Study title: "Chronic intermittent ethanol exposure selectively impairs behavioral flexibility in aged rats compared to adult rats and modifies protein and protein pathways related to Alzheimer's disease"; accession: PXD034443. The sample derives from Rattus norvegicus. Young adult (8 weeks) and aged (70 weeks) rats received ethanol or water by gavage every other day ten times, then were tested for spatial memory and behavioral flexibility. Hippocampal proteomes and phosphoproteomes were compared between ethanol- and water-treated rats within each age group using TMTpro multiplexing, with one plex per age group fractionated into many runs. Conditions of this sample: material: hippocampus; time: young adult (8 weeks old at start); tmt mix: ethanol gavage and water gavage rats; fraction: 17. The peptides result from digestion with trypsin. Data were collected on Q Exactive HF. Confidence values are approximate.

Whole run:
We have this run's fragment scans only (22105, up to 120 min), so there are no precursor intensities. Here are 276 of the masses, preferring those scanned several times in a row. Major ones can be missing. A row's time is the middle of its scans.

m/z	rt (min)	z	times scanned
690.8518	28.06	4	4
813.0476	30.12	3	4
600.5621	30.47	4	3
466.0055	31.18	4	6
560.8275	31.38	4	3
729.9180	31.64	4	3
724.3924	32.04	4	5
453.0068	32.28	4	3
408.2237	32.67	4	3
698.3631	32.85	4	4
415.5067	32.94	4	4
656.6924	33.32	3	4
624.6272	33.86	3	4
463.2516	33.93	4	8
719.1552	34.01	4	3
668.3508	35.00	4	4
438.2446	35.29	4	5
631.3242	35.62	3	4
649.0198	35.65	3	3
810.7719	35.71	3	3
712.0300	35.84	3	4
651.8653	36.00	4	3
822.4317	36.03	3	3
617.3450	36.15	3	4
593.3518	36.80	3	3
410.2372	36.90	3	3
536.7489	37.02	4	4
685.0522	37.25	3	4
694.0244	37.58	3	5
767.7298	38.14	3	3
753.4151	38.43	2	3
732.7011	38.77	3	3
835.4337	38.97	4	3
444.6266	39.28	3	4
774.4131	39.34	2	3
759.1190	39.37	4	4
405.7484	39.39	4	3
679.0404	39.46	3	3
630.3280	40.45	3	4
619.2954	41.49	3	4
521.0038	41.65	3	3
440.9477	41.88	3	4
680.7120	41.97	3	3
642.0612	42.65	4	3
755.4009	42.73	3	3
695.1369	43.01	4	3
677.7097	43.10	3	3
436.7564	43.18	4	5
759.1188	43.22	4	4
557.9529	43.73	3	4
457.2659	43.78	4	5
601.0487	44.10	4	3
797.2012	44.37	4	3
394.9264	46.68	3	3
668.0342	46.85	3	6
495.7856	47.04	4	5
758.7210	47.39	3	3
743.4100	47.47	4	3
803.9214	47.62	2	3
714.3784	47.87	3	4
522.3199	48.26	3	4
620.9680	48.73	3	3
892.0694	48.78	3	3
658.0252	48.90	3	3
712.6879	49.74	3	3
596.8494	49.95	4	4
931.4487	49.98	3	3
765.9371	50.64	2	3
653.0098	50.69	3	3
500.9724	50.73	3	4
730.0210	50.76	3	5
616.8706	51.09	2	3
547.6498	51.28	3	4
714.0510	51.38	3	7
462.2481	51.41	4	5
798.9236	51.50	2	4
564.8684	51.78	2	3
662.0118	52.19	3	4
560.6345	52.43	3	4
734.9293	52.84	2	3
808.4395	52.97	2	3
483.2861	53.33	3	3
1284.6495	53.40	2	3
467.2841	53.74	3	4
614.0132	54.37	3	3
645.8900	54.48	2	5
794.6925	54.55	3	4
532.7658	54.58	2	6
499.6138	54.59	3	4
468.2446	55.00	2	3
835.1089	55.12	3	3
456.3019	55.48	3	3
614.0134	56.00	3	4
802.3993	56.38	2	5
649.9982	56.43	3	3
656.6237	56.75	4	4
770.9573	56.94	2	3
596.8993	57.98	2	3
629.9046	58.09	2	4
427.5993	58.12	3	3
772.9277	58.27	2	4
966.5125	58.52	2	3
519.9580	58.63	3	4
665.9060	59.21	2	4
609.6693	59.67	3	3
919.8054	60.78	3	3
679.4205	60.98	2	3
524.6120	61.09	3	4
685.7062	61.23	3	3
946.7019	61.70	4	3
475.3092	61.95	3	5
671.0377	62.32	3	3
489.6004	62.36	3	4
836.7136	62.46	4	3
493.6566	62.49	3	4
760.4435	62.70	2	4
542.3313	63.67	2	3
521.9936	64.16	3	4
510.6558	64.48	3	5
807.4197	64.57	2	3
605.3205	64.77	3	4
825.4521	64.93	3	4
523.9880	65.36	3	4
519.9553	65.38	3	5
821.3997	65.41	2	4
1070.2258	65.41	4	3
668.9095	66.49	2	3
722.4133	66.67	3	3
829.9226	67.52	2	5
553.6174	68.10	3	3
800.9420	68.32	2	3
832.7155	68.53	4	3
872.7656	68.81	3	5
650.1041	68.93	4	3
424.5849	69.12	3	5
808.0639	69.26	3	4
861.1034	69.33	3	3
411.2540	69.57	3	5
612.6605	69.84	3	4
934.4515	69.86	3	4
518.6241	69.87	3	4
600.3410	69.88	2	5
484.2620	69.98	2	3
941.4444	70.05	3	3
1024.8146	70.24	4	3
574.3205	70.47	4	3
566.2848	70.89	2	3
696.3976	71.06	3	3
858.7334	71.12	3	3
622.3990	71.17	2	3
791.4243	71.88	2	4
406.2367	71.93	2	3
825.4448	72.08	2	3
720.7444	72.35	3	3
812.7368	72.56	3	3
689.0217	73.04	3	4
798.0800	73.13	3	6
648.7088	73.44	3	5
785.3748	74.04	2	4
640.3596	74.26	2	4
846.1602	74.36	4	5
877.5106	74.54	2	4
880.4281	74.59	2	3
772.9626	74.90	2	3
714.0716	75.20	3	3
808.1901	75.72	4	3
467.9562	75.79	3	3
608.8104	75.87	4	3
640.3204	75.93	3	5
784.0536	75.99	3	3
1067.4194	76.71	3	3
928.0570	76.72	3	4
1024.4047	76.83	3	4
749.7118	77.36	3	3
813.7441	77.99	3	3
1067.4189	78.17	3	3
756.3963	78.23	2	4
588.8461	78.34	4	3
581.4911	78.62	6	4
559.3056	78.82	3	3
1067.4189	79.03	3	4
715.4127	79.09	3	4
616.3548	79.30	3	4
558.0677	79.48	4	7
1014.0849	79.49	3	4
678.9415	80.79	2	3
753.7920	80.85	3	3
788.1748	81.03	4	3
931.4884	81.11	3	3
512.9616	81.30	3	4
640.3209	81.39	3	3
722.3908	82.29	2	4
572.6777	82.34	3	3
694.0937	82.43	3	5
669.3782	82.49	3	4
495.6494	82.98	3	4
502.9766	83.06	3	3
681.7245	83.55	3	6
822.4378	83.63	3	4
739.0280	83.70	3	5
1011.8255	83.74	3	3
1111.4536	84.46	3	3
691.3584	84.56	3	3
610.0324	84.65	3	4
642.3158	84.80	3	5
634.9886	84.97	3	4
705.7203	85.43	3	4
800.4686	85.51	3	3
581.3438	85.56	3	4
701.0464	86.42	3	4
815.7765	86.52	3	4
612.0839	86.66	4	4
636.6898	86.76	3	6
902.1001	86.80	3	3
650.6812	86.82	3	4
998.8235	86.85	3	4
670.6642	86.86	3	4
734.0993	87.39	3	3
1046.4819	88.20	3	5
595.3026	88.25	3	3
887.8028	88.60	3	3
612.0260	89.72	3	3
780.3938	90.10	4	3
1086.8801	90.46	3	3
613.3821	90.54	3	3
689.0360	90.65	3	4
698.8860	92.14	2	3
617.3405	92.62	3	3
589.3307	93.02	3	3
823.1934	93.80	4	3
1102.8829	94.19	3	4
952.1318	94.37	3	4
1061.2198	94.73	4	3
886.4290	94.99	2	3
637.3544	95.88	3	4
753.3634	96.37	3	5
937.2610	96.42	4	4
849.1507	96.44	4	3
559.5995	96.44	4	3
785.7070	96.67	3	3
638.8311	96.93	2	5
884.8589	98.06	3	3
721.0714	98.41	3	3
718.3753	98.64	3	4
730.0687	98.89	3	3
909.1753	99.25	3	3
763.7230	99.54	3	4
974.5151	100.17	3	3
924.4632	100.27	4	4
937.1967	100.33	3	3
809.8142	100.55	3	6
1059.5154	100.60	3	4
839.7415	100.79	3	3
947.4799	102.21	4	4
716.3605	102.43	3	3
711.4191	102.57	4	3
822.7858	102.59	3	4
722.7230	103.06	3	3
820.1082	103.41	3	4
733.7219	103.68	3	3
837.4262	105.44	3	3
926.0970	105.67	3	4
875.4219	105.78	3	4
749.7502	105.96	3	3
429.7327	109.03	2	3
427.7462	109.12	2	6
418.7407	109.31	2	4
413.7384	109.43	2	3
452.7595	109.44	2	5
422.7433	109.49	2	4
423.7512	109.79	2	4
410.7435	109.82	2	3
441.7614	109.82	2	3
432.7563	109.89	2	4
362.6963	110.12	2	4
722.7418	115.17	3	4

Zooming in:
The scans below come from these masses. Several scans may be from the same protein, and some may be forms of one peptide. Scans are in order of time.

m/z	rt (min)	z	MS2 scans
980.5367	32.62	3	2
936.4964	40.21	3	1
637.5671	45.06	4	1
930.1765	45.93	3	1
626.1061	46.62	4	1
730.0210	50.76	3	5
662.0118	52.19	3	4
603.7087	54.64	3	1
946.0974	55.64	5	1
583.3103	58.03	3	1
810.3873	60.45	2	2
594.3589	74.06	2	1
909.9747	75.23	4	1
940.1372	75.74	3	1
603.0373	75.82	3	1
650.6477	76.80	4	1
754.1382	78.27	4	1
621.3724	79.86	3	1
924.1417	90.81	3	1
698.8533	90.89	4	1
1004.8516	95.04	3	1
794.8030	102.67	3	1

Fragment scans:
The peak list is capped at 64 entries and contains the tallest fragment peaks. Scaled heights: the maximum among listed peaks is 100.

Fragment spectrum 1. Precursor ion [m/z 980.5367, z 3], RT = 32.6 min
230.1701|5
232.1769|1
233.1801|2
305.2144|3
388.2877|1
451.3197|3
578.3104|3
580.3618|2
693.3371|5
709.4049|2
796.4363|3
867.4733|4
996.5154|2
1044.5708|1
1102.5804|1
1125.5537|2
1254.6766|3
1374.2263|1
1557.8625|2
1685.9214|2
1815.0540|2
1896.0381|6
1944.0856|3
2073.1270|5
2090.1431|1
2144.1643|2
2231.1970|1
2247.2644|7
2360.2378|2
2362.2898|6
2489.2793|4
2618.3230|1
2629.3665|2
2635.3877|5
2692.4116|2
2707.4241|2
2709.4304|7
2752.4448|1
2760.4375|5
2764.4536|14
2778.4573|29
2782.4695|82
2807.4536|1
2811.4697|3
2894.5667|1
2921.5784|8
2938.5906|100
Suggested sequence: (+304.21)-GTDDK(+304.21)EQK(+304.21)EEASEEK(+304.21)
Confidence: almost certain, 99%
Protein: Microtubule-associated protein 1A (Map1a, P34926)
Fragment ions: 305.2144 is cleaved tag | 451.3197 is y1 | 578.3104 is b3 | 580.3618 is y2 | 693.3371 is b4 | 709.4049 is y3 | 796.4363 is y4 | 867.4733 is y5 | 996.5154 is y6 | 1125.5537 is y7 | 1254.6766 is b6 | 1557.8625 is y8 | 1685.9214 is y9 | 1815.0540 is b8 | 1944.0856 is b9 | 2073.1270 is b10 | 2144.1643 is b11 | 2231.1970 is b12 | 2247.2644 is y11 | 2360.2378 is b13 | 2362.2898 is y12 | 2489.2793 is b14

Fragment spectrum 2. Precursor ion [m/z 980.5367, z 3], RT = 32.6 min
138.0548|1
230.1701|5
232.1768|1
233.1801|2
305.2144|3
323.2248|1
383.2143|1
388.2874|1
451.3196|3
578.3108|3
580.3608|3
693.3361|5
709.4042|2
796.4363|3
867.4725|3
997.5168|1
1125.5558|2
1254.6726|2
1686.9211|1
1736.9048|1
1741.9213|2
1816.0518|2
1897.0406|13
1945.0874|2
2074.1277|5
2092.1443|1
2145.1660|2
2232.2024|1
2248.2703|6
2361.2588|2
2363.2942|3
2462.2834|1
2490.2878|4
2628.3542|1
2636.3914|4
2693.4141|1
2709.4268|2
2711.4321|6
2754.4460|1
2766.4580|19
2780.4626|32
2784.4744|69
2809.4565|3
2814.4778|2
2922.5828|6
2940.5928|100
Same precursor as scan 1 and at about the same time. Recurring here: that scan's b4, b6, y1, y2, y3, y4, y5 and y7.
Suggested sequence: (+304.21)-GTDDK(+304.21)EQK(+304.21)EEASEEK(+304.21)
Confidence: highly likely, 90%
Protein: Microtubule-associated protein 1A (Map1a, P34926)
Fragment ions: 305.2144 is cleaved tag | 451.3196 is y1 | 578.3108 is b3 | 580.3608 is y2 | 693.3361 is b4 | 709.4042 is y3 | 796.4363 is y4 | 867.4725 is y5 | 1125.5558 is y7 | 1254.6726 is b6

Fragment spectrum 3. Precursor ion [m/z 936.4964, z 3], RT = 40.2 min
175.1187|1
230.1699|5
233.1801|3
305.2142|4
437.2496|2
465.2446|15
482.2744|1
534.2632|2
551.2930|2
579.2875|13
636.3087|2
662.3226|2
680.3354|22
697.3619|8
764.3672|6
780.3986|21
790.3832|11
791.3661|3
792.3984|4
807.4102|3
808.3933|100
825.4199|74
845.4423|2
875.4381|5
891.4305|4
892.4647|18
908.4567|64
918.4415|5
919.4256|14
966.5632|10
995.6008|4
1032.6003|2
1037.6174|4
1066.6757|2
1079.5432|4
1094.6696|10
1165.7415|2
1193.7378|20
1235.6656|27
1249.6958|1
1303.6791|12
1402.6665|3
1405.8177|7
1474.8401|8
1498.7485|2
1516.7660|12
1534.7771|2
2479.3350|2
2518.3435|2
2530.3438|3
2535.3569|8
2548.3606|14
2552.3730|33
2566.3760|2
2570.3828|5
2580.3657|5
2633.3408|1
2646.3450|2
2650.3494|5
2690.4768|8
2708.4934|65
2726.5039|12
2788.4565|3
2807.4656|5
Suggested sequence: (+304.21)-EK(+304.21)EVVPDS(+79.97)PGDK(+304.21)GSTNR
Confidence: almost certain, 99%
Protein: Microtubule-associated protein 1A (Map1a, P34926)
Fragment ions: 175.1187 is y1 | 305.2142 is cleaved tag | 534.2632 is y5 | 966.5632 is y6 | 995.6008 is b3 | 1066.6757 is a4 | 1094.6696 is b4 | 1165.7415 is a5 | 1193.7378 is b5 | 1235.6656 is y9 | 1402.6665 is y10 | 1405.8177 is b7 | 1474.8401 is b8-98 | 1516.7660 is y12-98 | 2633.3408 is b16 | 2807.4656 is precursor

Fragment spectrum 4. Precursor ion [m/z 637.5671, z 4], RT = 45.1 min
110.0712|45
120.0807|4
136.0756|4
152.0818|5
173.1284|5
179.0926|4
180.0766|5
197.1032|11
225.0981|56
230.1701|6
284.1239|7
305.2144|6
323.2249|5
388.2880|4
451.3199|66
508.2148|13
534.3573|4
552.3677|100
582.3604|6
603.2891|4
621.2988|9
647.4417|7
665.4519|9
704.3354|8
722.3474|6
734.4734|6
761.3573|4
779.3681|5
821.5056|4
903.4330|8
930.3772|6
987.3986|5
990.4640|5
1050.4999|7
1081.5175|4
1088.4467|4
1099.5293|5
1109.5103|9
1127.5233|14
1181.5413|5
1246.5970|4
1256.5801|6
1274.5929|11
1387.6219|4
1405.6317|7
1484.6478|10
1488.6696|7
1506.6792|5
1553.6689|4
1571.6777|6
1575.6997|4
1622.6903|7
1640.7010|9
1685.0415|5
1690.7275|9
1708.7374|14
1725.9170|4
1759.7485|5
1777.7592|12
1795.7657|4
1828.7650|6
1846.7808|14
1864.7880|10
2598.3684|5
Suggested sequence: HSPGEITGPGGHFMTSDSSLTK(+304.21)
Confidence: almost certain, 99%
Protein: Microtubule-associated protein 1A (Map1a, P34926)
Fragment ions: 110.0712 is imm H | 120.0807 is imm F | 197.1032 is a2 | 225.0981 is b2 | 284.1239 is int PGE | 305.2144 is cleaved tag | 451.3199 is y1 | 508.2148 is b5 | 534.3573 is y2-18 | 552.3677 is y2 | 603.2891 is b6-18 | 621.2988 is b6 | 647.4417 is y3-18 | 665.4519 is y3 | 704.3354 is b7-18 | 722.3474 is b7 | 734.4734 is y4-18 | 761.3573 is b8-18 | 779.3681 is b8 | 821.5056 is y5-18 | 990.4640 is b11 | 1099.5293 is a12 | 1109.5103 is b12-18 | 1127.5233 is b12 | 1246.5970 is a13 | 1256.5801 is b13-18 | 1274.5929 is b13 | 1387.6219 is b14-18 | 1405.6317 is b14 | 1488.6696 is b15-18 | 1506.6792 is b15 | 1575.6997 is b16-18 | 1690.7275 is b17-18 | 1708.7374 is b17 | 1777.7592 is b18-18 | 1795.7657 is b18 | 1864.7880 is b19-18

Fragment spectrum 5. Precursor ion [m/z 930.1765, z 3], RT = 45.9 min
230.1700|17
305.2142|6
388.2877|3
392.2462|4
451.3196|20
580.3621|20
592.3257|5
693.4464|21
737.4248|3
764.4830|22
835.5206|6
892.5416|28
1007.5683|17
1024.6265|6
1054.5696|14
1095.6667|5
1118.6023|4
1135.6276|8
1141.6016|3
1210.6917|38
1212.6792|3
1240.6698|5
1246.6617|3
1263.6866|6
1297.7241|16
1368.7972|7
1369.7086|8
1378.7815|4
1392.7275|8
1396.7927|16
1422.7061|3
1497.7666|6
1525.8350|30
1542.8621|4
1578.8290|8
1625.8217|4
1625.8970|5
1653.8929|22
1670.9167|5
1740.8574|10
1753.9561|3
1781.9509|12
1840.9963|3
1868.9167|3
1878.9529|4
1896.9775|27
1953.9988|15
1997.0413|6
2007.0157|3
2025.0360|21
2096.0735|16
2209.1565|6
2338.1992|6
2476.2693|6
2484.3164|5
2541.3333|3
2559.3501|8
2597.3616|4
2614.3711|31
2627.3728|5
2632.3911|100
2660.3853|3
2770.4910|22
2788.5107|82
Suggested sequence: (+304.21)-SAEK(+304.21)ADSVEQQDGAALEK(+304.21)
Confidence: almost certain, 99%
Protein: Microtubule-associated protein 1A (Map1a, P34926)
Fragment ions: 305.2142 is cleaved tag | 392.2462 is b1 | 451.3196 is y1 | 580.3621 is y2 | 592.3257 is b3 | 693.4464 is y3 | 764.4830 is y4 | 835.5206 is y5 | 892.5416 is y6 | 1007.5683 is y7 | 1024.6265 is b4 | 1095.6667 is b5 | 1118.6023 is y8-17 | 1135.6276 is y8 | 1210.6917 is b6 | 1246.6617 is y9-17 | 1263.6866 is y9 | 1297.7241 is b7 | 1368.7972 is a8 | 1378.7815 is b8-18 | 1392.7275 is y10 | 1396.7927 is b8 | 1525.8350 is b9 | 1578.8290 is y12 | 1625.8970 is a10 | 1653.8929 is b10 | 1753.9561 is a11 | 1781.9509 is b11 | 1878.9529 is b12-18 | 1896.9775 is b12 | 1953.9988 is b13 | 1997.0413 is a14 | 2007.0157 is b14-18 | 2025.0360 is b14 | 2096.0735 is b15 | 2209.1565 is b16 | 2338.1992 is b17 | 2788.5107 is precursor

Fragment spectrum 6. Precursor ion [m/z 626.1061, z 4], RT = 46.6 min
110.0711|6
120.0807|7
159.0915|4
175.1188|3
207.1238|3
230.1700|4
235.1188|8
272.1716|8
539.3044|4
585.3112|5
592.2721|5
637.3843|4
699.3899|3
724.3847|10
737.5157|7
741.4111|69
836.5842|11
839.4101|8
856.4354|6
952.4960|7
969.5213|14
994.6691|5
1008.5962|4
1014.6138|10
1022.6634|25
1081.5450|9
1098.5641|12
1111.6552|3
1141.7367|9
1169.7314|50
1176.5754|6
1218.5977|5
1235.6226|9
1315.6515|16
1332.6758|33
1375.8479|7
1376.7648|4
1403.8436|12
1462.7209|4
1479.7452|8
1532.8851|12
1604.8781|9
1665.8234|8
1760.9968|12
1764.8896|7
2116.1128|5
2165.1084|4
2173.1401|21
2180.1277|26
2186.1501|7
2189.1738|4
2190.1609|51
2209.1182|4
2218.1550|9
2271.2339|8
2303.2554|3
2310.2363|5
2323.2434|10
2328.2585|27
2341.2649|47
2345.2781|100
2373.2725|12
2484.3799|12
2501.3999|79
Suggested sequence: (+304.21)-K(+304.21)VWFPHELDGQGARPR
Confidence: almost certain, 99%
Protein: Microtubule-associated protein 1A (Map1a, P34926)
Fragment ions: 110.0711 is imm H | 120.0807 is imm F | 159.0915 is imm W | 175.1188 is y1 | 207.1238 is int PH-28 | 235.1188 is int PH | 272.1716 is y2 | 539.3044 is y5-17 | 592.2721 is int PHELD | 724.3847 is y7-17 | 737.5157 is b1 | 741.4111 is y7 | 836.5842 is b2 | 839.4101 is y8-17 | 856.4354 is y8 | 952.4960 is y9-17 | 969.5213 is y9 | 994.6691 is a3 | 1022.6634 is b3 | 1081.5450 is y10-17 | 1098.5641 is y10 | 1141.7367 is a4 | 1169.7314 is b4 | 1218.5977 is y11-17 | 1235.6226 is y11 | 1315.6515 is y12-17 | 1332.6758 is y12 | 1375.8479 is a6 | 1403.8436 is b6 | 1462.7209 is y13-17 | 1479.7452 is y13 | 1532.8851 is b7 | 1665.8234 is y14 | 1760.9968 is b9 | 1764.8896 is y15 | 2501.3999 is precursor

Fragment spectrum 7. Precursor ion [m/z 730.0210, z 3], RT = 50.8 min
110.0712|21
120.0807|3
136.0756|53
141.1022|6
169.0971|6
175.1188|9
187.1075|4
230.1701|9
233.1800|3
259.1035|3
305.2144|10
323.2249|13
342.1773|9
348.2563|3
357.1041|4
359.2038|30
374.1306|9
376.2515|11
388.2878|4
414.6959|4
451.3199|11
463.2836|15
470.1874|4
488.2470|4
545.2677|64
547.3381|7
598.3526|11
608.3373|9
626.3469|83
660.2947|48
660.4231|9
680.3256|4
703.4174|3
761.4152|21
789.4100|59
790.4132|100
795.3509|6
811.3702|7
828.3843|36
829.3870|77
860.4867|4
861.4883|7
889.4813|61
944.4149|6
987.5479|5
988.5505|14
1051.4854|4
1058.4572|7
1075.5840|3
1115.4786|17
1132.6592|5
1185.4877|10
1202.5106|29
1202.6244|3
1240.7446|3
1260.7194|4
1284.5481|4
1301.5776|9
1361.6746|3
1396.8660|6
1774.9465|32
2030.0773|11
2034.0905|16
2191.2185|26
Suggested sequence: (+304.21)-ASYYVVSGNDPAN(+0.98)GEPSR
Confidence: almost certain, 99%
Protein: Microtubule-associated protein 1A (Map1a, P34926)
Fragment ions: 136.0756 is imm Y | 141.1022 is int PA-28 | 169.0971 is int PA | 175.1188 is y1 | 187.1075 is int VS | 259.1035 is int SGN | 305.2144 is cleaved tag | 342.1773 is y3-17 | 348.2563 is a1 | 359.2038 is y3 | 374.1306 is int SGND | 376.2515 is b1 | 414.6959 is y8(2+) | 463.2836 is b2 | 470.1874 is int PAN(+0.98)GE | 488.2470 is y4 | 545.2677 is y5 | 598.3526 is a3 | 608.3373 is b3-18 | 626.3469 is b3 | 660.2947 is y6 | 761.4152 is a4 | 789.4100 is b4 | 828.3843 is y8 | 987.5479 is b6

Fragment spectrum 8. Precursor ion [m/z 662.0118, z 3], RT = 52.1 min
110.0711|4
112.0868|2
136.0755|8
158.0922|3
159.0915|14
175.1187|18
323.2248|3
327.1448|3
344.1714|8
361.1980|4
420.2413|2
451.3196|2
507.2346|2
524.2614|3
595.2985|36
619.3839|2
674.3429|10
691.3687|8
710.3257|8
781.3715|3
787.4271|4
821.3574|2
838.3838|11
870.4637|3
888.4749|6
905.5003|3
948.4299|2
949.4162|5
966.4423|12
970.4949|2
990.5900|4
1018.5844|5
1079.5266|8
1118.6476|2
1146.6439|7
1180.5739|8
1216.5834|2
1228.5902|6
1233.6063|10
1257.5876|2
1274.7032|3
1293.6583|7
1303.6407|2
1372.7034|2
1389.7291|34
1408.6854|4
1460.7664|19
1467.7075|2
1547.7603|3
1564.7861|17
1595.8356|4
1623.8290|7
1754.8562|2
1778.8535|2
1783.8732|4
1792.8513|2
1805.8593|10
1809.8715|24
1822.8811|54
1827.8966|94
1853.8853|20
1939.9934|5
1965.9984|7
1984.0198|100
Suggested sequence: (+304.21)-DRDITLQQDAYWR
Confidence: almost certain, 99%
Protein: Microtubule-associated protein 1A (Map1a, P34926)
Fragment ions: 112.0868 is imm R-17 | 136.0755 is imm Y | 158.0922 is y1-17 | 159.0915 is imm W | 175.1187 is y1 | 344.1714 is y2-17 | 361.1980 is y2 | 420.2413 is b1 | 507.2346 is y3-17 | 524.2614 is y3 | 595.2985 is y4 | 674.3429 is b3-17 | 691.3687 is b3 | 710.3257 is y5 | 787.4271 is b4-17 | 821.3574 is y6-17 | 838.3838 is y6 | 888.4749 is b5-17 | 905.5003 is b5 | 948.4299 is y7-18 | 949.4162 is y7-17 | 966.4423 is y7 | 990.5900 is a6 | 1018.5844 is b6 | 1079.5266 is y8 | 1118.6476 is a7 | 1146.6439 is b7 | 1180.5739 is y9 | 1274.7032 is b8 | 1293.6583 is y10 | 1372.7034 is b9-17 | 1389.7291 is b9 | 1408.6854 is y11 | 1460.7664 is b10 | 1547.7603 is y12-17 | 1564.7861 is y12 | 1595.8356 is a11 | 1623.8290 is b11 | 1984.0198 is precursor

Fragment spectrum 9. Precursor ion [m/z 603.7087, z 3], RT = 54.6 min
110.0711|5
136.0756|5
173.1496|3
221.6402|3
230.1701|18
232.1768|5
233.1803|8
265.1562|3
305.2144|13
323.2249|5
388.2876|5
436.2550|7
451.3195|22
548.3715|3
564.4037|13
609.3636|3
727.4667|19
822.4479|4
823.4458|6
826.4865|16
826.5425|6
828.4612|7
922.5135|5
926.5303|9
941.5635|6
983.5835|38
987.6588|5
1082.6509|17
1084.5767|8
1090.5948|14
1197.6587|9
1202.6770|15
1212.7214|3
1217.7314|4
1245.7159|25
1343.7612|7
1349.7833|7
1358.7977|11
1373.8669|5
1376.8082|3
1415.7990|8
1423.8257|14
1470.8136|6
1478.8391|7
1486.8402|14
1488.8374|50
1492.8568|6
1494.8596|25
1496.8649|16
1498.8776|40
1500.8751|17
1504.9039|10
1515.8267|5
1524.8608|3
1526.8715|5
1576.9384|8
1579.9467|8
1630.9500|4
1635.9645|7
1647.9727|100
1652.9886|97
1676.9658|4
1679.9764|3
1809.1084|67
Suggested sequence: (+304.21)-MK(+304.21)DVYLK(+304.21)
Confidence: almost certain, 99%
Protein: Formin-binding protein 1 (Fnbp1, Q8R511)
Fragment ions: 136.0756 is imm Y | 305.2144 is cleaved tag | 436.2550 is b1 | 451.3195 is y1 | 564.4037 is y2 | 727.4667 is y3 | 826.5425 is y4 | 941.5635 is y5 | 983.5835 is b3 | 1082.6509 is b4 | 1245.7159 is b5 | 1358.7977 is b6 | 1373.8669 is y6 | 1809.1084 is precursor

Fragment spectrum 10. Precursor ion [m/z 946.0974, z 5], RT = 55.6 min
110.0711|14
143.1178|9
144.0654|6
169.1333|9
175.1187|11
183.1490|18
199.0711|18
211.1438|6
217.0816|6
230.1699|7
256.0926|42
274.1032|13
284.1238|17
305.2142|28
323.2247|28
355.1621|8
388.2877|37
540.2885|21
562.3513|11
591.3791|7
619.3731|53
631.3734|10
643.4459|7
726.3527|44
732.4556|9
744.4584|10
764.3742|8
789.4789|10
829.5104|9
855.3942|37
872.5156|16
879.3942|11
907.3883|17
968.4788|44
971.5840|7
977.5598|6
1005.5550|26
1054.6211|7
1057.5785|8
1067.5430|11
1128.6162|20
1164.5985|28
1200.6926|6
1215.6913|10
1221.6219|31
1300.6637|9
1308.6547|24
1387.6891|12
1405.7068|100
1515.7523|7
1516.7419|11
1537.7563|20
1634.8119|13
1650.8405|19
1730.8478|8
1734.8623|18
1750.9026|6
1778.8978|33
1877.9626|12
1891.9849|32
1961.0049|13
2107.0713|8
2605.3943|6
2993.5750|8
Suggested sequence: (+304.21)-DTGLGEK(+304.21)PLPADATEQGHPSAAIQVTQPSGPVLEGEHVER
Confidence: highly likely, 90%
Protein: Microtubule-associated protein 1A (Map1a, P34926)
Fragment ions: 110.0711 is imm H | 175.1187 is y1 | 284.1238 is int PAD | 305.2142 is cleaved tag | 355.1621 is int PADA | 540.2885 is y4 | 619.3731 is int GEK(+304.21) | 643.4459 is int K(+304.21)PL | 726.3527 is y6 | 732.4556 is int LGEK(+304.21) | 855.3942 is y7 | 968.4788 is y8 | 1067.5430 is y9 | 1164.5985 is y10 | 1221.6219 is y11 | 1308.6547 is y12 | 1387.6891 is y13-18 | 1405.7068 is y13 | 1515.7523 is y14-18 | 1516.7419 is y14-17 | 1634.8119 is y15 | 2993.5750 is b24

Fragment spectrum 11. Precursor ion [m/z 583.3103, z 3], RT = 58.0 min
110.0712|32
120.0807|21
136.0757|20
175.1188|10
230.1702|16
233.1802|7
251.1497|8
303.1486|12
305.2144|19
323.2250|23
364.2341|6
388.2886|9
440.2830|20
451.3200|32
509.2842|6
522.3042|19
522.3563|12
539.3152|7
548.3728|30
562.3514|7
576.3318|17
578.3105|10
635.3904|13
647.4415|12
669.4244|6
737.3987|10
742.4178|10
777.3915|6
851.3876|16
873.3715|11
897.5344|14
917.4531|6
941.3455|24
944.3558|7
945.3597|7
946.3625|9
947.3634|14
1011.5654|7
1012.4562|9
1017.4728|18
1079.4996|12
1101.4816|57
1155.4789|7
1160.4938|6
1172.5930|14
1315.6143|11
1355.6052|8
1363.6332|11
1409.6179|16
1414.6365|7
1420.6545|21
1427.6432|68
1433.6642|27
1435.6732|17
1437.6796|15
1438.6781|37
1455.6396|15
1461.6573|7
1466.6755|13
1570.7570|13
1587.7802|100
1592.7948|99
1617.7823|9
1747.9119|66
Suggested sequence: (+304.21)-GVDC(+57.02)DIDVPK(+304.21) with a sodium ion in place of a proton (+21.982 Da) (unlocalised)
Confidence: highly likely, 90%
Protein: Tyrosine-protein phosphatase non-receptor type 11 (Ptpn11, P41499)
Fragment ions: 305.2144 is cleaved tag | 451.3200 is y1 | 548.3728 is y2 | 576.3318 is b3 | 647.4415 is y3 | 851.3876 is b5 | 897.5344 is y5 | 1101.4816 is b7 | 1172.5930 is y7 | 1747.9119 is precursor

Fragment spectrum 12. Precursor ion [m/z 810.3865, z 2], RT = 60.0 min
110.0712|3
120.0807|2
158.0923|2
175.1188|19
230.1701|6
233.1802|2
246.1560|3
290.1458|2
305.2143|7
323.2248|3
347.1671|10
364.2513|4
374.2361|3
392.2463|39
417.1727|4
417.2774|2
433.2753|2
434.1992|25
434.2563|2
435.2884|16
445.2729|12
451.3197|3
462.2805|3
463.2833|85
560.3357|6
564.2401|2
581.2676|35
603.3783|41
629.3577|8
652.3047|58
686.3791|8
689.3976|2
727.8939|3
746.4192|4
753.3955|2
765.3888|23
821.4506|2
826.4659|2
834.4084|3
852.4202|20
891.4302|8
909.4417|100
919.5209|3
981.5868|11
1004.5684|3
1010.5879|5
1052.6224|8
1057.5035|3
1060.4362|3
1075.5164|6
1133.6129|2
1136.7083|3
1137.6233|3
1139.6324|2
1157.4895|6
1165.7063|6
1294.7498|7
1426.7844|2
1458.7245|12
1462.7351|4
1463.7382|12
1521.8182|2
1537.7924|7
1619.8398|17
Suggested sequence: (+304.21)-SAPC(+47.98)GSLAFSGDR
Confidence: highly likely, 90%
Protein: Microtubule-associated protein 1A (Map1a, P34926)
Fragment ions: 120.0807 is imm F | 158.0923 is y1-17 | 175.1188 is y1 | 290.1458 is y2 | 305.2143 is cleaved tag | 347.1671 is y3 | 364.2513 is a1 | 392.2463 is b1 | 417.1727 is y4-17 | 434.1992 is y4 | 435.2884 is a2 | 445.2729 is b2-18 | 463.2833 is b2 | 560.3357 is b3 | 564.2401 is y5-17 | 581.2676 is y5 | 652.3047 is y6 | 765.3888 is y7 | 834.4084 is y8-18 | 852.4202 is y8 | 891.4302 is y9-18 | 909.4417 is y9 | 1060.4362 is y10 | 1157.4895 is y11

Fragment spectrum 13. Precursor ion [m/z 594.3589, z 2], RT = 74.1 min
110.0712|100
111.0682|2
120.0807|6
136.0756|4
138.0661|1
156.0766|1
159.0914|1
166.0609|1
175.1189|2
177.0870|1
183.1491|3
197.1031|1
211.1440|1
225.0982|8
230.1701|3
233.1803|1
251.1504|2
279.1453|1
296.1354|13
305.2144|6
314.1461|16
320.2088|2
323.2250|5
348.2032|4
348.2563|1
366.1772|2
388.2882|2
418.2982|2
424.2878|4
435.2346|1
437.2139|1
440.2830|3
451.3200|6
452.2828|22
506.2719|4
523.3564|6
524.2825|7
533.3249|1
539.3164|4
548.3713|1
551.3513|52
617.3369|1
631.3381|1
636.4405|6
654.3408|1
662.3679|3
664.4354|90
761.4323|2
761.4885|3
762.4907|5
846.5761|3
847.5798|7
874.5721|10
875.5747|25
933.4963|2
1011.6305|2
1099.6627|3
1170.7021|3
Suggested sequence: (+304.21)-FVIPLHSA
Confidence: almost certain, 99%
Protein: Enhancer of mRNA-decapping protein 3 (Edc3, F1M7Z1)
Fragment ions: 110.0712 is imm H | 120.0807 is imm F | 177.0870 is y2 | 183.1491 is int IP-28 | 197.1031 is int HS-28 | 211.1440 is int IP | 225.0982 is int HS | 251.1504 is int LH | 296.1354 is y3-18 | 305.2144 is cleaved tag | 314.1461 is y3 | 348.2032 is int PLH | 424.2878 is a1 | 435.2346 is int PLHS | 452.2828 is b1 | 506.2719 is y5-18 | 523.3564 is a2 | 524.2825 is y5 | 551.3513 is b2 | 636.4405 is a3 | 664.4354 is b3 | 761.4885 is b4 | 846.5761 is a5 | 874.5721 is b5 | 1011.6305 is b6

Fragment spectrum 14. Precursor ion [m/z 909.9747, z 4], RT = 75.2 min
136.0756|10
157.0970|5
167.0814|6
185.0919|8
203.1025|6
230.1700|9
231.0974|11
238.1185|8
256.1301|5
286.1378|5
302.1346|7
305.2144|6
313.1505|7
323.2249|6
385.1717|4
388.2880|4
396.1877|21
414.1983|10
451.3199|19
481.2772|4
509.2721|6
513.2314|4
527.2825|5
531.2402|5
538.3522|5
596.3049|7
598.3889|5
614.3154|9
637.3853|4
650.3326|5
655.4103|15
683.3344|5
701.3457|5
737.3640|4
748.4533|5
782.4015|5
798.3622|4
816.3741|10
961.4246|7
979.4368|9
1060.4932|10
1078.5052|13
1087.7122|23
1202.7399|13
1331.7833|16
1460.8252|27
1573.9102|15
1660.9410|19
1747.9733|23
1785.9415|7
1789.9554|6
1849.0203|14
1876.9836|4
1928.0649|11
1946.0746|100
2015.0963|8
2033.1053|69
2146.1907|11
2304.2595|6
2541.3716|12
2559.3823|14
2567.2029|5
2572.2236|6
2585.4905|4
Suggested sequence: TEATQGLDYVPSAGTISPTSSLEEDK(+304.21)GFK(+304.21)
Confidence: almost certain, 99%
Protein: Microtubule-associated protein 1A (Map1a, P34926)
Fragment ions: 136.0756 is imm Y | 157.0970 is int PS-28 | 167.0814 is int PS-18 | 185.0919 is int PS | 203.1025 is a2 | 231.0974 is b2 | 238.1185 is int PSA-18 | 256.1301 is int PSA | 286.1378 is int GLD | 302.1346 is b3 | 305.2144 is cleaved tag | 313.1505 is int PSAG | 385.1717 is b4-18 | 414.1983 is int QGLD | 451.3199 is y1 | 513.2314 is b5-18 | 527.2825 is int PSAGTI | 531.2402 is b5 | 598.3889 is y2 | 655.4103 is y3 | 683.3344 is b7-18 | 701.3457 is b7 | 798.3622 is b8-18 | 816.3741 is b8 | 961.4246 is b9-18 | 979.4368 is b9 | 1060.4932 is b10-18 | 1078.5052 is b10 | 1087.7122 is y4 | 1202.7399 is y5 | 1331.7833 is y6 | 1460.8252 is y7 | 1573.9102 is y8 | 1660.9410 is y9 | 1747.9733 is y10 | 1849.0203 is y11 | 1928.0649 is y12-18 | 1946.0746 is y12 | 2015.0963 is y13-18 | 2033.1053 is y13 | 2146.1907 is y14 | 2304.2595 is y16 | 2541.3716 is y19-18 | 2559.3823 is y19

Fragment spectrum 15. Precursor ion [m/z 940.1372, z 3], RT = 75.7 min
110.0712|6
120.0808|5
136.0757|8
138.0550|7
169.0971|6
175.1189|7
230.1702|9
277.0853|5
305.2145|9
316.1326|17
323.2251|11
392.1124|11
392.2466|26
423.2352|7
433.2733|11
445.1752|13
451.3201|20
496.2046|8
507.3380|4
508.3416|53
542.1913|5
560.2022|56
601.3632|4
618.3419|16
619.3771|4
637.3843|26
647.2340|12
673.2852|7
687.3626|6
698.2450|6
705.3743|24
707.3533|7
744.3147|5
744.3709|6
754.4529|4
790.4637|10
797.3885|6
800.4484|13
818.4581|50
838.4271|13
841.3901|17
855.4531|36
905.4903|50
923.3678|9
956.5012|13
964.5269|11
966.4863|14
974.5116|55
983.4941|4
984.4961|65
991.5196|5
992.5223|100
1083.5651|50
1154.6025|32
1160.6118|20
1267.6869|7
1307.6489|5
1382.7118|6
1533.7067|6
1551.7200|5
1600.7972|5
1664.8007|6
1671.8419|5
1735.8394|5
Suggested sequence: (+304.21)-SPESLSSPAM(+15.99)EDLAVEW(+31.99)EGK(+304.21)
Confidence: highly likely, 90%
Protein: Microtubule-associated protein 1A (Map1a, P34926)
Fragment ions: 169.0971 is int PA | 277.0853 is int M(+15.99)E | 305.2145 is cleaved tag | 316.1326 is int PAM(+15.99) | 392.1124 is int M(+15.99)ED | 392.2466 is b1 | 445.1752 is int PAM(+15.99)E | 451.3201 is y1 | 508.3416 is y2 | 560.2022 is int PAM(+15.99)ED | 618.3419 is b3 | 619.3771 is y3-18 | 637.3843 is y3 | 673.2852 is int PAM(+15.99)EDL | 687.3626 is b4-18 | 705.3743 is b4 | 790.4637 is a5 | 800.4484 is b5-18 | 818.4581 is b5 | 838.4271 is y4-17 | 855.4531 is y4 | 905.4903 is b6 | 964.5269 is a7 | 966.4863 is y5-18 | 974.5116 is b7-18 | 984.4961 is y5 | 992.5223 is b7 | 1083.5651 is y6 | 1154.6025 is y7 | 1160.6118 is b9 | 1267.6869 is y8 | 1307.6489 is b10 | 1382.7118 is y9 | 1533.7067 is b12-18 | 1551.7200 is b12 | 1600.7972 is b13-64 | 1664.8007 is b13 | 1671.8419 is b14-64 | 1735.8394 is b14

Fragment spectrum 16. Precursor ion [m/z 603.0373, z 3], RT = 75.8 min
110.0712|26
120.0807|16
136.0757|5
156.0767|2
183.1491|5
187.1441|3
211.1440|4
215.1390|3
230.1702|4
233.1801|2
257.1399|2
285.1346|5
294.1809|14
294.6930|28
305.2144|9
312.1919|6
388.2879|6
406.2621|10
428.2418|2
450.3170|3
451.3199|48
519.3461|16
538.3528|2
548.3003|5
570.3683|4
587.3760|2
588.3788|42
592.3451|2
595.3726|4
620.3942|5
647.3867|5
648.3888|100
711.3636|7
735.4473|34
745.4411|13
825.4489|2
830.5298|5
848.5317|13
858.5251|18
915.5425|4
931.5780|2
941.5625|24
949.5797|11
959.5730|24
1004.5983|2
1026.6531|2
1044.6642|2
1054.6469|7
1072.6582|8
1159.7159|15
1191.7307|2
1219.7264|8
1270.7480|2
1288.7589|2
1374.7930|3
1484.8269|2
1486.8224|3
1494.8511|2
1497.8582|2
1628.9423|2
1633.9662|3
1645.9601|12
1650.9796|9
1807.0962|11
Suggested sequence: (+304.21)-TIEPLTLFHK(+304.21)
Confidence: almost certain, 99%
Protein: Microtubule-associated protein 1A (Map1a, P34926)
Fragment ions: 110.0712 is imm H | 120.0807 is imm F | 183.1491 is int PL-28 | 187.1441 is int LT-28 | 211.1440 is int PL | 215.1390 is int LT | 257.1399 is int FH-28 | 285.1346 is int FH | 294.1809 is int PLT-18 | 294.6930 is y2(2+) | 305.2144 is cleaved tag | 312.1919 is int PLT | 406.2621 is b1 | 451.3199 is y1 | 519.3461 is b2 | 570.3683 is y2-18 | 588.3788 is y2 | 620.3942 is a3 | 648.3888 is b3 | 735.4473 is y3 | 745.4411 is b4 | 830.5298 is a5 | 848.5317 is y4 | 858.5251 is b5 | 931.5780 is a6 | 941.5625 is b6-18 | 949.5797 is y5 | 959.5730 is b6 | 1044.6642 is a7 | 1054.6469 is b7-18 | 1072.6582 is b7 | 1159.7159 is y7 | 1191.7307 is a8 | 1219.7264 is b8 | 1270.7480 is y8-18 | 1288.7589 is y8 | 1807.0962 is precursor

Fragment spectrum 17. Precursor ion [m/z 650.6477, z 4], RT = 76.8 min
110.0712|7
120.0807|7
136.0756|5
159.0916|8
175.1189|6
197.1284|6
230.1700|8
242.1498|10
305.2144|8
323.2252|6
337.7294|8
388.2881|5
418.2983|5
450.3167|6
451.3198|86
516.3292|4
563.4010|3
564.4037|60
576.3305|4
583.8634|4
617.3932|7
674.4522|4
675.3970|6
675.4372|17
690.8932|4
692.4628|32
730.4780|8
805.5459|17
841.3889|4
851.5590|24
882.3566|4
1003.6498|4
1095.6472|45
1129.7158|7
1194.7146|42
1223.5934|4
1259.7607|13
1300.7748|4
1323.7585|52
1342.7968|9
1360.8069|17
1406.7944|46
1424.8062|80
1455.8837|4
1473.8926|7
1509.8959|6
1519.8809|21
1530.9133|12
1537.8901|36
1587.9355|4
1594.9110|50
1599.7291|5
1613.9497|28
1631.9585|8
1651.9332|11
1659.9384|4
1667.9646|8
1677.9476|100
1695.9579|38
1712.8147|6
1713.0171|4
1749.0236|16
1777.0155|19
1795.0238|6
Suggested sequence: (+304.21)-K(+304.21)NPM(+15.99)VETLGTVLQLK(+304.21)
Confidence: almost certain, 99%
Protein: Tyrosine-protein phosphatase non-receptor type 11 (Ptpn11, P41499)
Fragment ions: 242.1498 is int LQ | 305.2144 is cleaved tag | 451.3198 is y1 | 564.4037 is y2 | 674.4522 is y3-18 | 675.4372 is y3-17 | 692.4628 is y3 | 805.5459 is y4 | 851.5590 is b2 | 1095.6472 is b4 | 1194.7146 is b5 | 1259.7607 is b6-64 | 1323.7585 is b6 | 1360.8069 is b7-64 | 1406.7944 is b7-18 | 1424.8062 is b7 | 1473.8926 is b8-64 | 1509.8959 is a8 | 1519.8809 is b8-18 | 1530.9133 is b9-64 | 1537.8901 is b8 | 1594.9110 is b9 | 1631.9585 is b10-64 | 1667.9646 is a10 | 1677.9476 is b10-18 | 1695.9579 is b10 | 1749.0236 is y13 | 1777.0155 is b11-18 | 1795.0238 is b11

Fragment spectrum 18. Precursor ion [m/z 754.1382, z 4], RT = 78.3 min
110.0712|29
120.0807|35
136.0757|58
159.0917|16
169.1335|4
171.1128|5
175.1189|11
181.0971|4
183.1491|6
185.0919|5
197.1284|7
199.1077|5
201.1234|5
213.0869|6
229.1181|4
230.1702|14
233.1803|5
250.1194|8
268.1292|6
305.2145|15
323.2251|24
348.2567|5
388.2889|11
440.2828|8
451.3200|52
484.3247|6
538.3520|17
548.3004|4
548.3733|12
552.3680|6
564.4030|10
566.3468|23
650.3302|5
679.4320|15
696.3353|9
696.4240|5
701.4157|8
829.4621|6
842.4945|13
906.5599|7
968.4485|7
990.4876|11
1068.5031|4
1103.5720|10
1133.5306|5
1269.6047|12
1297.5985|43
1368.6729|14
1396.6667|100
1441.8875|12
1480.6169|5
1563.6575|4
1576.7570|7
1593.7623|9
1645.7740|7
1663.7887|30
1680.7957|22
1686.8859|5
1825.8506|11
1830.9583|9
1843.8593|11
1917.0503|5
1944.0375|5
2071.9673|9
Suggested sequence: (+304.21)-RNEDEEGYVPTSYVEVYLDK(+304.21)
Confidence: highly likely, 90%
Protein: Formin-binding protein 1 (Fnbp1, Q8R511)
Fragment ions: 136.0757 is imm Y | 169.1335 is int VP-28 | 171.1128 is int PT-28 | 181.0971 is int PT-18 | 197.1284 is int VP | 199.1077 is int PT | 201.1234 is int VE-28 | 229.1181 is int VE | 305.2145 is cleaved tag | 451.3200 is y1 | 566.3468 is y2 | 679.4320 is y3 | 842.4945 is y4 | 1269.6047 is a8 | 1297.5985 is b8 | 1368.6729 is a9 | 1396.6667 is b9 | 1576.7570 is b11-18 | 1663.7887 is b12-18

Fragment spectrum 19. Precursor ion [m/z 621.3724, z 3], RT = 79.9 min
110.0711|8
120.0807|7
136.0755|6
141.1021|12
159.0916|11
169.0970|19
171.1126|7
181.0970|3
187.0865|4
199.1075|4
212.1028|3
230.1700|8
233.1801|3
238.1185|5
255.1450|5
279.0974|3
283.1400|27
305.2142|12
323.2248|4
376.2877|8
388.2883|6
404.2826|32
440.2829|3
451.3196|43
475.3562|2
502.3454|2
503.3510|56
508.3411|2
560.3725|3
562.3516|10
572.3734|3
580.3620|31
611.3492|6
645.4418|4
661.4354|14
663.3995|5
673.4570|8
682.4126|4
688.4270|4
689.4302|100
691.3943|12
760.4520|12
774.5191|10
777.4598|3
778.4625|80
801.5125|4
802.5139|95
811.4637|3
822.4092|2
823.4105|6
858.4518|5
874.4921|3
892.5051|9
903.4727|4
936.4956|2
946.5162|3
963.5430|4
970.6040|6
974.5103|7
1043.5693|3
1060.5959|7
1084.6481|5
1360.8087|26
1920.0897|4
Suggested sequence: (+304.21)-VVWLPANPTEK(+304.21)
Confidence: almost certain, 99%
Protein: Microtubule-associated protein 1A (Map1a, P34926)
Fragment ions: 141.1021 is int PA-28 | 159.0916 is imm W | 169.0970 is int PA | 171.1126 is int PT-28 | 181.0970 is int PT-18 | 199.1075 is int PT | 212.1028 is int NP | 283.1400 is int PAN | 305.2142 is cleaved tag | 376.2877 is a1 | 404.2826 is b1 | 451.3196 is y1 | 475.3562 is a2 | 503.3510 is b2 | 562.3516 is y2-18 | 580.3620 is y2 | 661.4354 is a3 | 663.3995 is y3-18 | 689.4302 is b3 | 760.4520 is y4-18 | 774.5191 is a4 | 778.4625 is y4 | 802.5139 is b4 | 874.4921 is y5-18 | 892.5051 is y5 | 946.5162 is y6-17 | 963.5430 is y6 | 970.6040 is b6 | 1043.5693 is y7-17 | 1060.5959 is y7 | 1084.6481 is b7

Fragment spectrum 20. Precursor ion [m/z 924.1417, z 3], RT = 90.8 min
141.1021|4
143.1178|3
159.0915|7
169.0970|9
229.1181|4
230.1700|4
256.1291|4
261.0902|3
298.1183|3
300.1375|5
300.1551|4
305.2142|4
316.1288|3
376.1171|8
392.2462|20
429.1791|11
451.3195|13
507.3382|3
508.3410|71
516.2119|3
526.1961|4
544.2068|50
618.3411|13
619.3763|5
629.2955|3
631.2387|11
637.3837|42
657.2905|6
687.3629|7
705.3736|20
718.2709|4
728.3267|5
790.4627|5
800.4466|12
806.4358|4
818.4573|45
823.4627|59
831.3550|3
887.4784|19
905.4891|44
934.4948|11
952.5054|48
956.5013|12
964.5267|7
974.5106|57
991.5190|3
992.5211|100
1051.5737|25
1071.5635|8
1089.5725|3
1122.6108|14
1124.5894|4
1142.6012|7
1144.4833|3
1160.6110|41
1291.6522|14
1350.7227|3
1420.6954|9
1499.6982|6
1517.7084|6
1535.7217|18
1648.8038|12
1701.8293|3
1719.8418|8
Relative to scan 15, the neutral mass is about 47.99 Da lighter. The peaks in common include scan 15's b4, b5, b6, b7, b9, y1, y2 and y3.
Suggested sequence: (+304.21)-SPESLSSPAMEDLAVEWEGK(+304.21)
Confidence: almost certain, 99%
Protein: Microtubule-associated protein 1A (Map1a, P34926)
Fragment ions: 141.1021 is int PA-28 | 159.0915 is imm W | 169.0970 is int PA | 229.1181 is int DL | 256.1291 is int SPA | 261.0902 is int ME | 298.1183 is int EW-18 | 300.1375 is int PAM | 300.1551 is int DLA | 305.2142 is cleaved tag | 316.1288 is int EW | 376.1171 is int MED | 392.2462 is b1 | 429.1791 is int PAME | 451.3195 is y1 | 508.3410 is y2 | 544.2068 is int PAMED | 618.3411 is b3 | 619.3763 is y3-18 | 637.3837 is y3 | 657.2905 is int PAMEDL | 687.3629 is b4-18 | 705.3736 is b4 | 790.4627 is a5 | 800.4466 is b5-18 | 806.4358 is y4-17 | 818.4573 is b5 | 823.4627 is y4 | 887.4784 is b6-18 | 905.4891 is b6 | 934.4948 is y5-18 | 952.5054 is y5 | 964.5267 is a7 | 974.5106 is b7-18 | 992.5211 is b7 | 1051.5737 is y6 | 1071.5635 is b8-18 | 1089.5725 is b8 | 1122.6108 is y7 | 1142.6012 is b9-18 | 1160.6110 is b9 | 1291.6522 is b10 | 1350.7227 is y9 | 1420.6954 is b11 | 1517.7084 is b12-18 | 1535.7217 is b12 | 1648.8038 is b13 | 1701.8293 is b14-18 | 1719.8418 is b14

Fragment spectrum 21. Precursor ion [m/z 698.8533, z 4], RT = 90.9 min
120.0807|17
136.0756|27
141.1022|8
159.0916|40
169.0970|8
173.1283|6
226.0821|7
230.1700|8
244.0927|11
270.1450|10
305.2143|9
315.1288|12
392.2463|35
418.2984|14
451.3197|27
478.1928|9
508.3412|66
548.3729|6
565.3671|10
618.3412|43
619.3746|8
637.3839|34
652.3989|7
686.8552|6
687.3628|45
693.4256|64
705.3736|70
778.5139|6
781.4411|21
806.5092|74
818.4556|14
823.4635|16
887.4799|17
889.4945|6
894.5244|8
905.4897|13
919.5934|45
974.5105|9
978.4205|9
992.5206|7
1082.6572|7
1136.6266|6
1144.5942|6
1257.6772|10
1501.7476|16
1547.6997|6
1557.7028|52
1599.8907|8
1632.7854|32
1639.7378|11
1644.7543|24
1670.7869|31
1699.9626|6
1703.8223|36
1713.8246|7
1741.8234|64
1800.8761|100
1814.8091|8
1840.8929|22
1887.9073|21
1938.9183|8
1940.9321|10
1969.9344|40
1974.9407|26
Compared with scan 20, this peptide measures about 21.98 Da heavier. Recurring here: that scan's b4, b5, b6, b7, y1, y2, y3 and y4. Shifted by that mass: that scan's b12 to 1557.7028, b13 to 1670.7869, b14 to 1741.8234.
Suggested sequence: (+304.21)-SPESLSSPAMEDLAVEWEGK(+304.21), carrying a sodium ion in place of a proton (+21.982 Da) at an undetermined site
Confidence: highly likely, 90%
Protein: Microtubule-associated protein 1A (Map1a, P34926)
Fragment ions: 141.1022 is int PA-28 | 159.0916 is imm W | 169.0970 is int PA | 305.2143 is cleaved tag | 392.2463 is b1 | 451.3197 is y1 | 508.3412 is y2 | 618.3412 is b3 | 619.3746 is y3-18 | 637.3839 is y3 | 686.8552 is y9(2+) | 687.3628 is b4-18 | 705.3736 is b4 | 818.4556 is b5 | 823.4635 is y4 | 887.4799 is b6-18 | 905.4897 is b6 | 974.5105 is b7-18 | 992.5206 is b7 | 1501.7476 is y10 | 1557.7028 is b12 | 1632.7854 is y11 | 1670.7869 is b13 | 1703.8223 is y12 | 1713.8246 is a14 | 1741.8234 is b14 | 1800.8761 is y13 | 1840.8929 is b15 | 1887.9073 is y14 | 1969.9344 is b16 | 1974.9407 is y15

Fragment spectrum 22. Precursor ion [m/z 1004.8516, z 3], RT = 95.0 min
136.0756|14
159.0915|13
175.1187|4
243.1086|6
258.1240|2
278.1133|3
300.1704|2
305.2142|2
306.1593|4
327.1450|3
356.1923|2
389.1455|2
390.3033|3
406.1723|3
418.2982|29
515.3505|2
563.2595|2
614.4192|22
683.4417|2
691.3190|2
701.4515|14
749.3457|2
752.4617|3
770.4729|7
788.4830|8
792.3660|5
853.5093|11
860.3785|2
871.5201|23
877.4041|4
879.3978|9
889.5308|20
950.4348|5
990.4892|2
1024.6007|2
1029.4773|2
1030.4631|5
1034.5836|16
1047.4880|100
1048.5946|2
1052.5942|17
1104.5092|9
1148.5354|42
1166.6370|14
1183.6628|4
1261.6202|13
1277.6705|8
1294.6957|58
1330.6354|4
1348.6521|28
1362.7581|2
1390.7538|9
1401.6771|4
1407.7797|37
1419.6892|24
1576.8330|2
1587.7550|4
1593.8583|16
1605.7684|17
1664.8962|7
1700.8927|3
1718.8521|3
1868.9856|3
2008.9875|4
Suggested sequence: (+304.21)-LPVSSTYNQLWASLTPASTQQEMR
Confidence: almost certain, 99%
Protein: Family with sequence similarity 171, member A2 (Fam171a2, D3ZT47)
Fragment ions: 136.0756 is imm Y | 159.0915 is imm W | 175.1187 is y1 | 243.1086 is int NQ | 258.1240 is int WA | 278.1133 is int YN | 300.1704 is int LW | 305.2142 is cleaved tag | 306.1593 is y2 | 356.1923 is int NQL | 389.1455 is int QEM | 390.3033 is a1 | 406.1723 is int YNQ | 418.2982 is b1 | 515.3505 is b2 | 563.2595 is y4 | 614.4192 is b3 | 683.4417 is b4-18 | 691.3190 is y5 | 701.4515 is b4 | 770.4729 is b5-18 | 788.4830 is b5 | 792.3660 is y6 | 871.5201 is b6-18 | 879.3978 is y7 | 889.5308 is b6 | 950.4348 is y8 | 1024.6007 is a7 | 1029.4773 is y9-18 | 1030.4631 is y9-17 | 1034.5836 is b7-18 | 1047.4880 is y9 | 1052.5942 is b7 | 1148.5354 is y10 | 1166.6370 is b8 | 1261.6202 is y11 | 1277.6705 is b9-17 | 1294.6957 is b9 | 1330.6354 is y12-18 | 1348.6521 is y12 | 1390.7538 is b10-17 | 1401.6771 is y13-18 | 1407.7797 is b10 | 1419.6892 is y13 | 1576.8330 is b11-17 | 1587.7550 is y14-18 | 1593.8583 is b11 | 1605.7684 is y14 | 1664.8962 is b12 | 1718.8521 is y15

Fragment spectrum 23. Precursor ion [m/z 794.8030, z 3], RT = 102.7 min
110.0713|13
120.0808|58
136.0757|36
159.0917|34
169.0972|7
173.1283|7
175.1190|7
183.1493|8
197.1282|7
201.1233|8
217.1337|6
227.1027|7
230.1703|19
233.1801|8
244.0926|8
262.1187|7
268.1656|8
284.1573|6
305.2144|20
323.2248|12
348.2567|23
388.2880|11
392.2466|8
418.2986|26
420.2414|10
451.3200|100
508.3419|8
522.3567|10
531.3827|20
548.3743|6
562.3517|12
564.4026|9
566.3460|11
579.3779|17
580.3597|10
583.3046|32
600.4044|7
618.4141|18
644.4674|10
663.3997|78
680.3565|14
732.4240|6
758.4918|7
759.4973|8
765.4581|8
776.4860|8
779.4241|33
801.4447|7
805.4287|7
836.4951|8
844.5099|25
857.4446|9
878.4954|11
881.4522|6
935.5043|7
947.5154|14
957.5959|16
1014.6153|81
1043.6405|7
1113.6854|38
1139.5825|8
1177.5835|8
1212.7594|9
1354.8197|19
Suggested sequence: (+304.21)-LISPELGVVFFNVPDK(+304.21)
Confidence: almost certain, 99%
Protein: Microtubule-associated protein 1A (Map1a, P34926)
Fragment ions: 120.0808 is imm F | 173.1283 is int IS-28 | 197.1282 is int VP | 201.1233 is int IS | 227.1027 is int PE | 262.1187 is int FN | 305.2144 is cleaved tag | 418.2986 is b1 | 451.3200 is y1 | 531.3827 is b2 | 566.3460 is y2 | 600.4044 is b3-18 | 618.4141 is b3 | 663.3997 is y3 | 844.5099 is b5 | 957.5959 is b6 | 1014.6153 is b7 | 1113.6854 is b8 | 1212.7594 is b9

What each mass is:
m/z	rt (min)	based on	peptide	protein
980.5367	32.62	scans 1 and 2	(+304.21)-GTDDK(+304.21)EQK(+304.21)EEASEEK(+304.21)	Map1a
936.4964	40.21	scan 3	(+304.21)-EK(+304.21)EVVPDS(+79.97)PGDK(+304.21)GSTNR	Map1a
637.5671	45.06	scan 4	HSPGEITGPGGHFMTSDSSLTK(+304.21)	Map1a
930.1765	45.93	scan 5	(+304.21)-SAEK(+304.21)ADSVEQQDGAALEK(+304.21)	Map1a
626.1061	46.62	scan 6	(+304.21)-K(+304.21)VWFPHELDGQGARPR	Map1a
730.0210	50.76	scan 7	(+304.21)-ASYYVVSGNDPAN(+0.98)GEPSR	Map1a
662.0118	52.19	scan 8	(+304.21)-DRDITLQQDAYWR	Map1a
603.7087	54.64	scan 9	(+304.21)-MK(+304.21)DVYLK(+304.21)	Fnbp1
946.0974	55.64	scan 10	(+304.21)-DTGLGEK(+304.21)PLPADATEQGHPSAAIQVTQPSGPVLEGEHVER	Map1a
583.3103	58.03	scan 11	(+304.21)-GVDC(+57.02)DIDVPK(+304.21), carrying a sodium ion in place of a proton (+21.982 Da) at an undetermined site	Ptpn11
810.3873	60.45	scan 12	(+304.21)-SAPC(+47.98)GSLAFSGDR	Map1a
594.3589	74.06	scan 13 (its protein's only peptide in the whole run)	(+304.21)-FVIPLHSA	Edc3 (rests on one peptide)
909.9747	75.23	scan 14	TEATQGLDYVPSAGTISPTSSLEEDK(+304.21)GFK(+304.21)	Map1a
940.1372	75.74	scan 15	(+304.21)-SPESLSSPAM(+15.99)EDLAVEW(+31.99)EGK(+304.21)	Map1a
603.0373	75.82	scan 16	(+304.21)-TIEPLTLFHK(+304.21)	Map1a
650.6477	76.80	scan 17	(+304.21)-K(+304.21)NPM(+15.99)VETLGTVLQLK(+304.21)	Ptpn11
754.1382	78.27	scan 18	(+304.21)-RNEDEEGYVPTSYVEVYLDK(+304.21)	Fnbp1
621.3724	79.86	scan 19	(+304.21)-VVWLPANPTEK(+304.21)	Map1a
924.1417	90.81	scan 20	(+304.21)-SPESLSSPAMEDLAVEWEGK(+304.21)	Map1a
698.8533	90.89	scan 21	(+304.21)-SPESLSSPAMEDLAVEWEGK(+304.21) plus a sodium ion in place of a proton (+21.982 Da), site not determined	Map1a
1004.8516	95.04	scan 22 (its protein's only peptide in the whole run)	(+304.21)-LPVSSTYNQLWASLTPASTQQEMR	Fam171a2 (rests on one peptide)
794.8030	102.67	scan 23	(+304.21)-LISPELGVVFFNVPDK(+304.21)	Map1a

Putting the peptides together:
- Scans 1, 2, 3, 4, 5, 6, 7, 8, 10, 12, 14, 15, 16, 19, 20, 21 and 23: 14 peptides of Microtubule-associated protein 1A (Map1a, P34926). These scans cover residues 127-142, 183-192, 251-261, 551-607, 878-906, 1279-1320, 1493-1507, 1568-1585, 1653-1665, 1672-1687, 2157-2169 and 2688-2705 of its 2774 residues.
- Scans 9 and 18: 2 peptides of Formin-binding protein 1 (Fnbp1, Q8R511). These scans cover residues 437-443 and 592-611 of its 616 residues.
- Scans 11 and 17: 2 peptides of Tyrosine-protein phosphatase non-receptor type 11 (Ptpn11, P41499). These scans cover residues 199-213 and 483-492 of its 593 residues.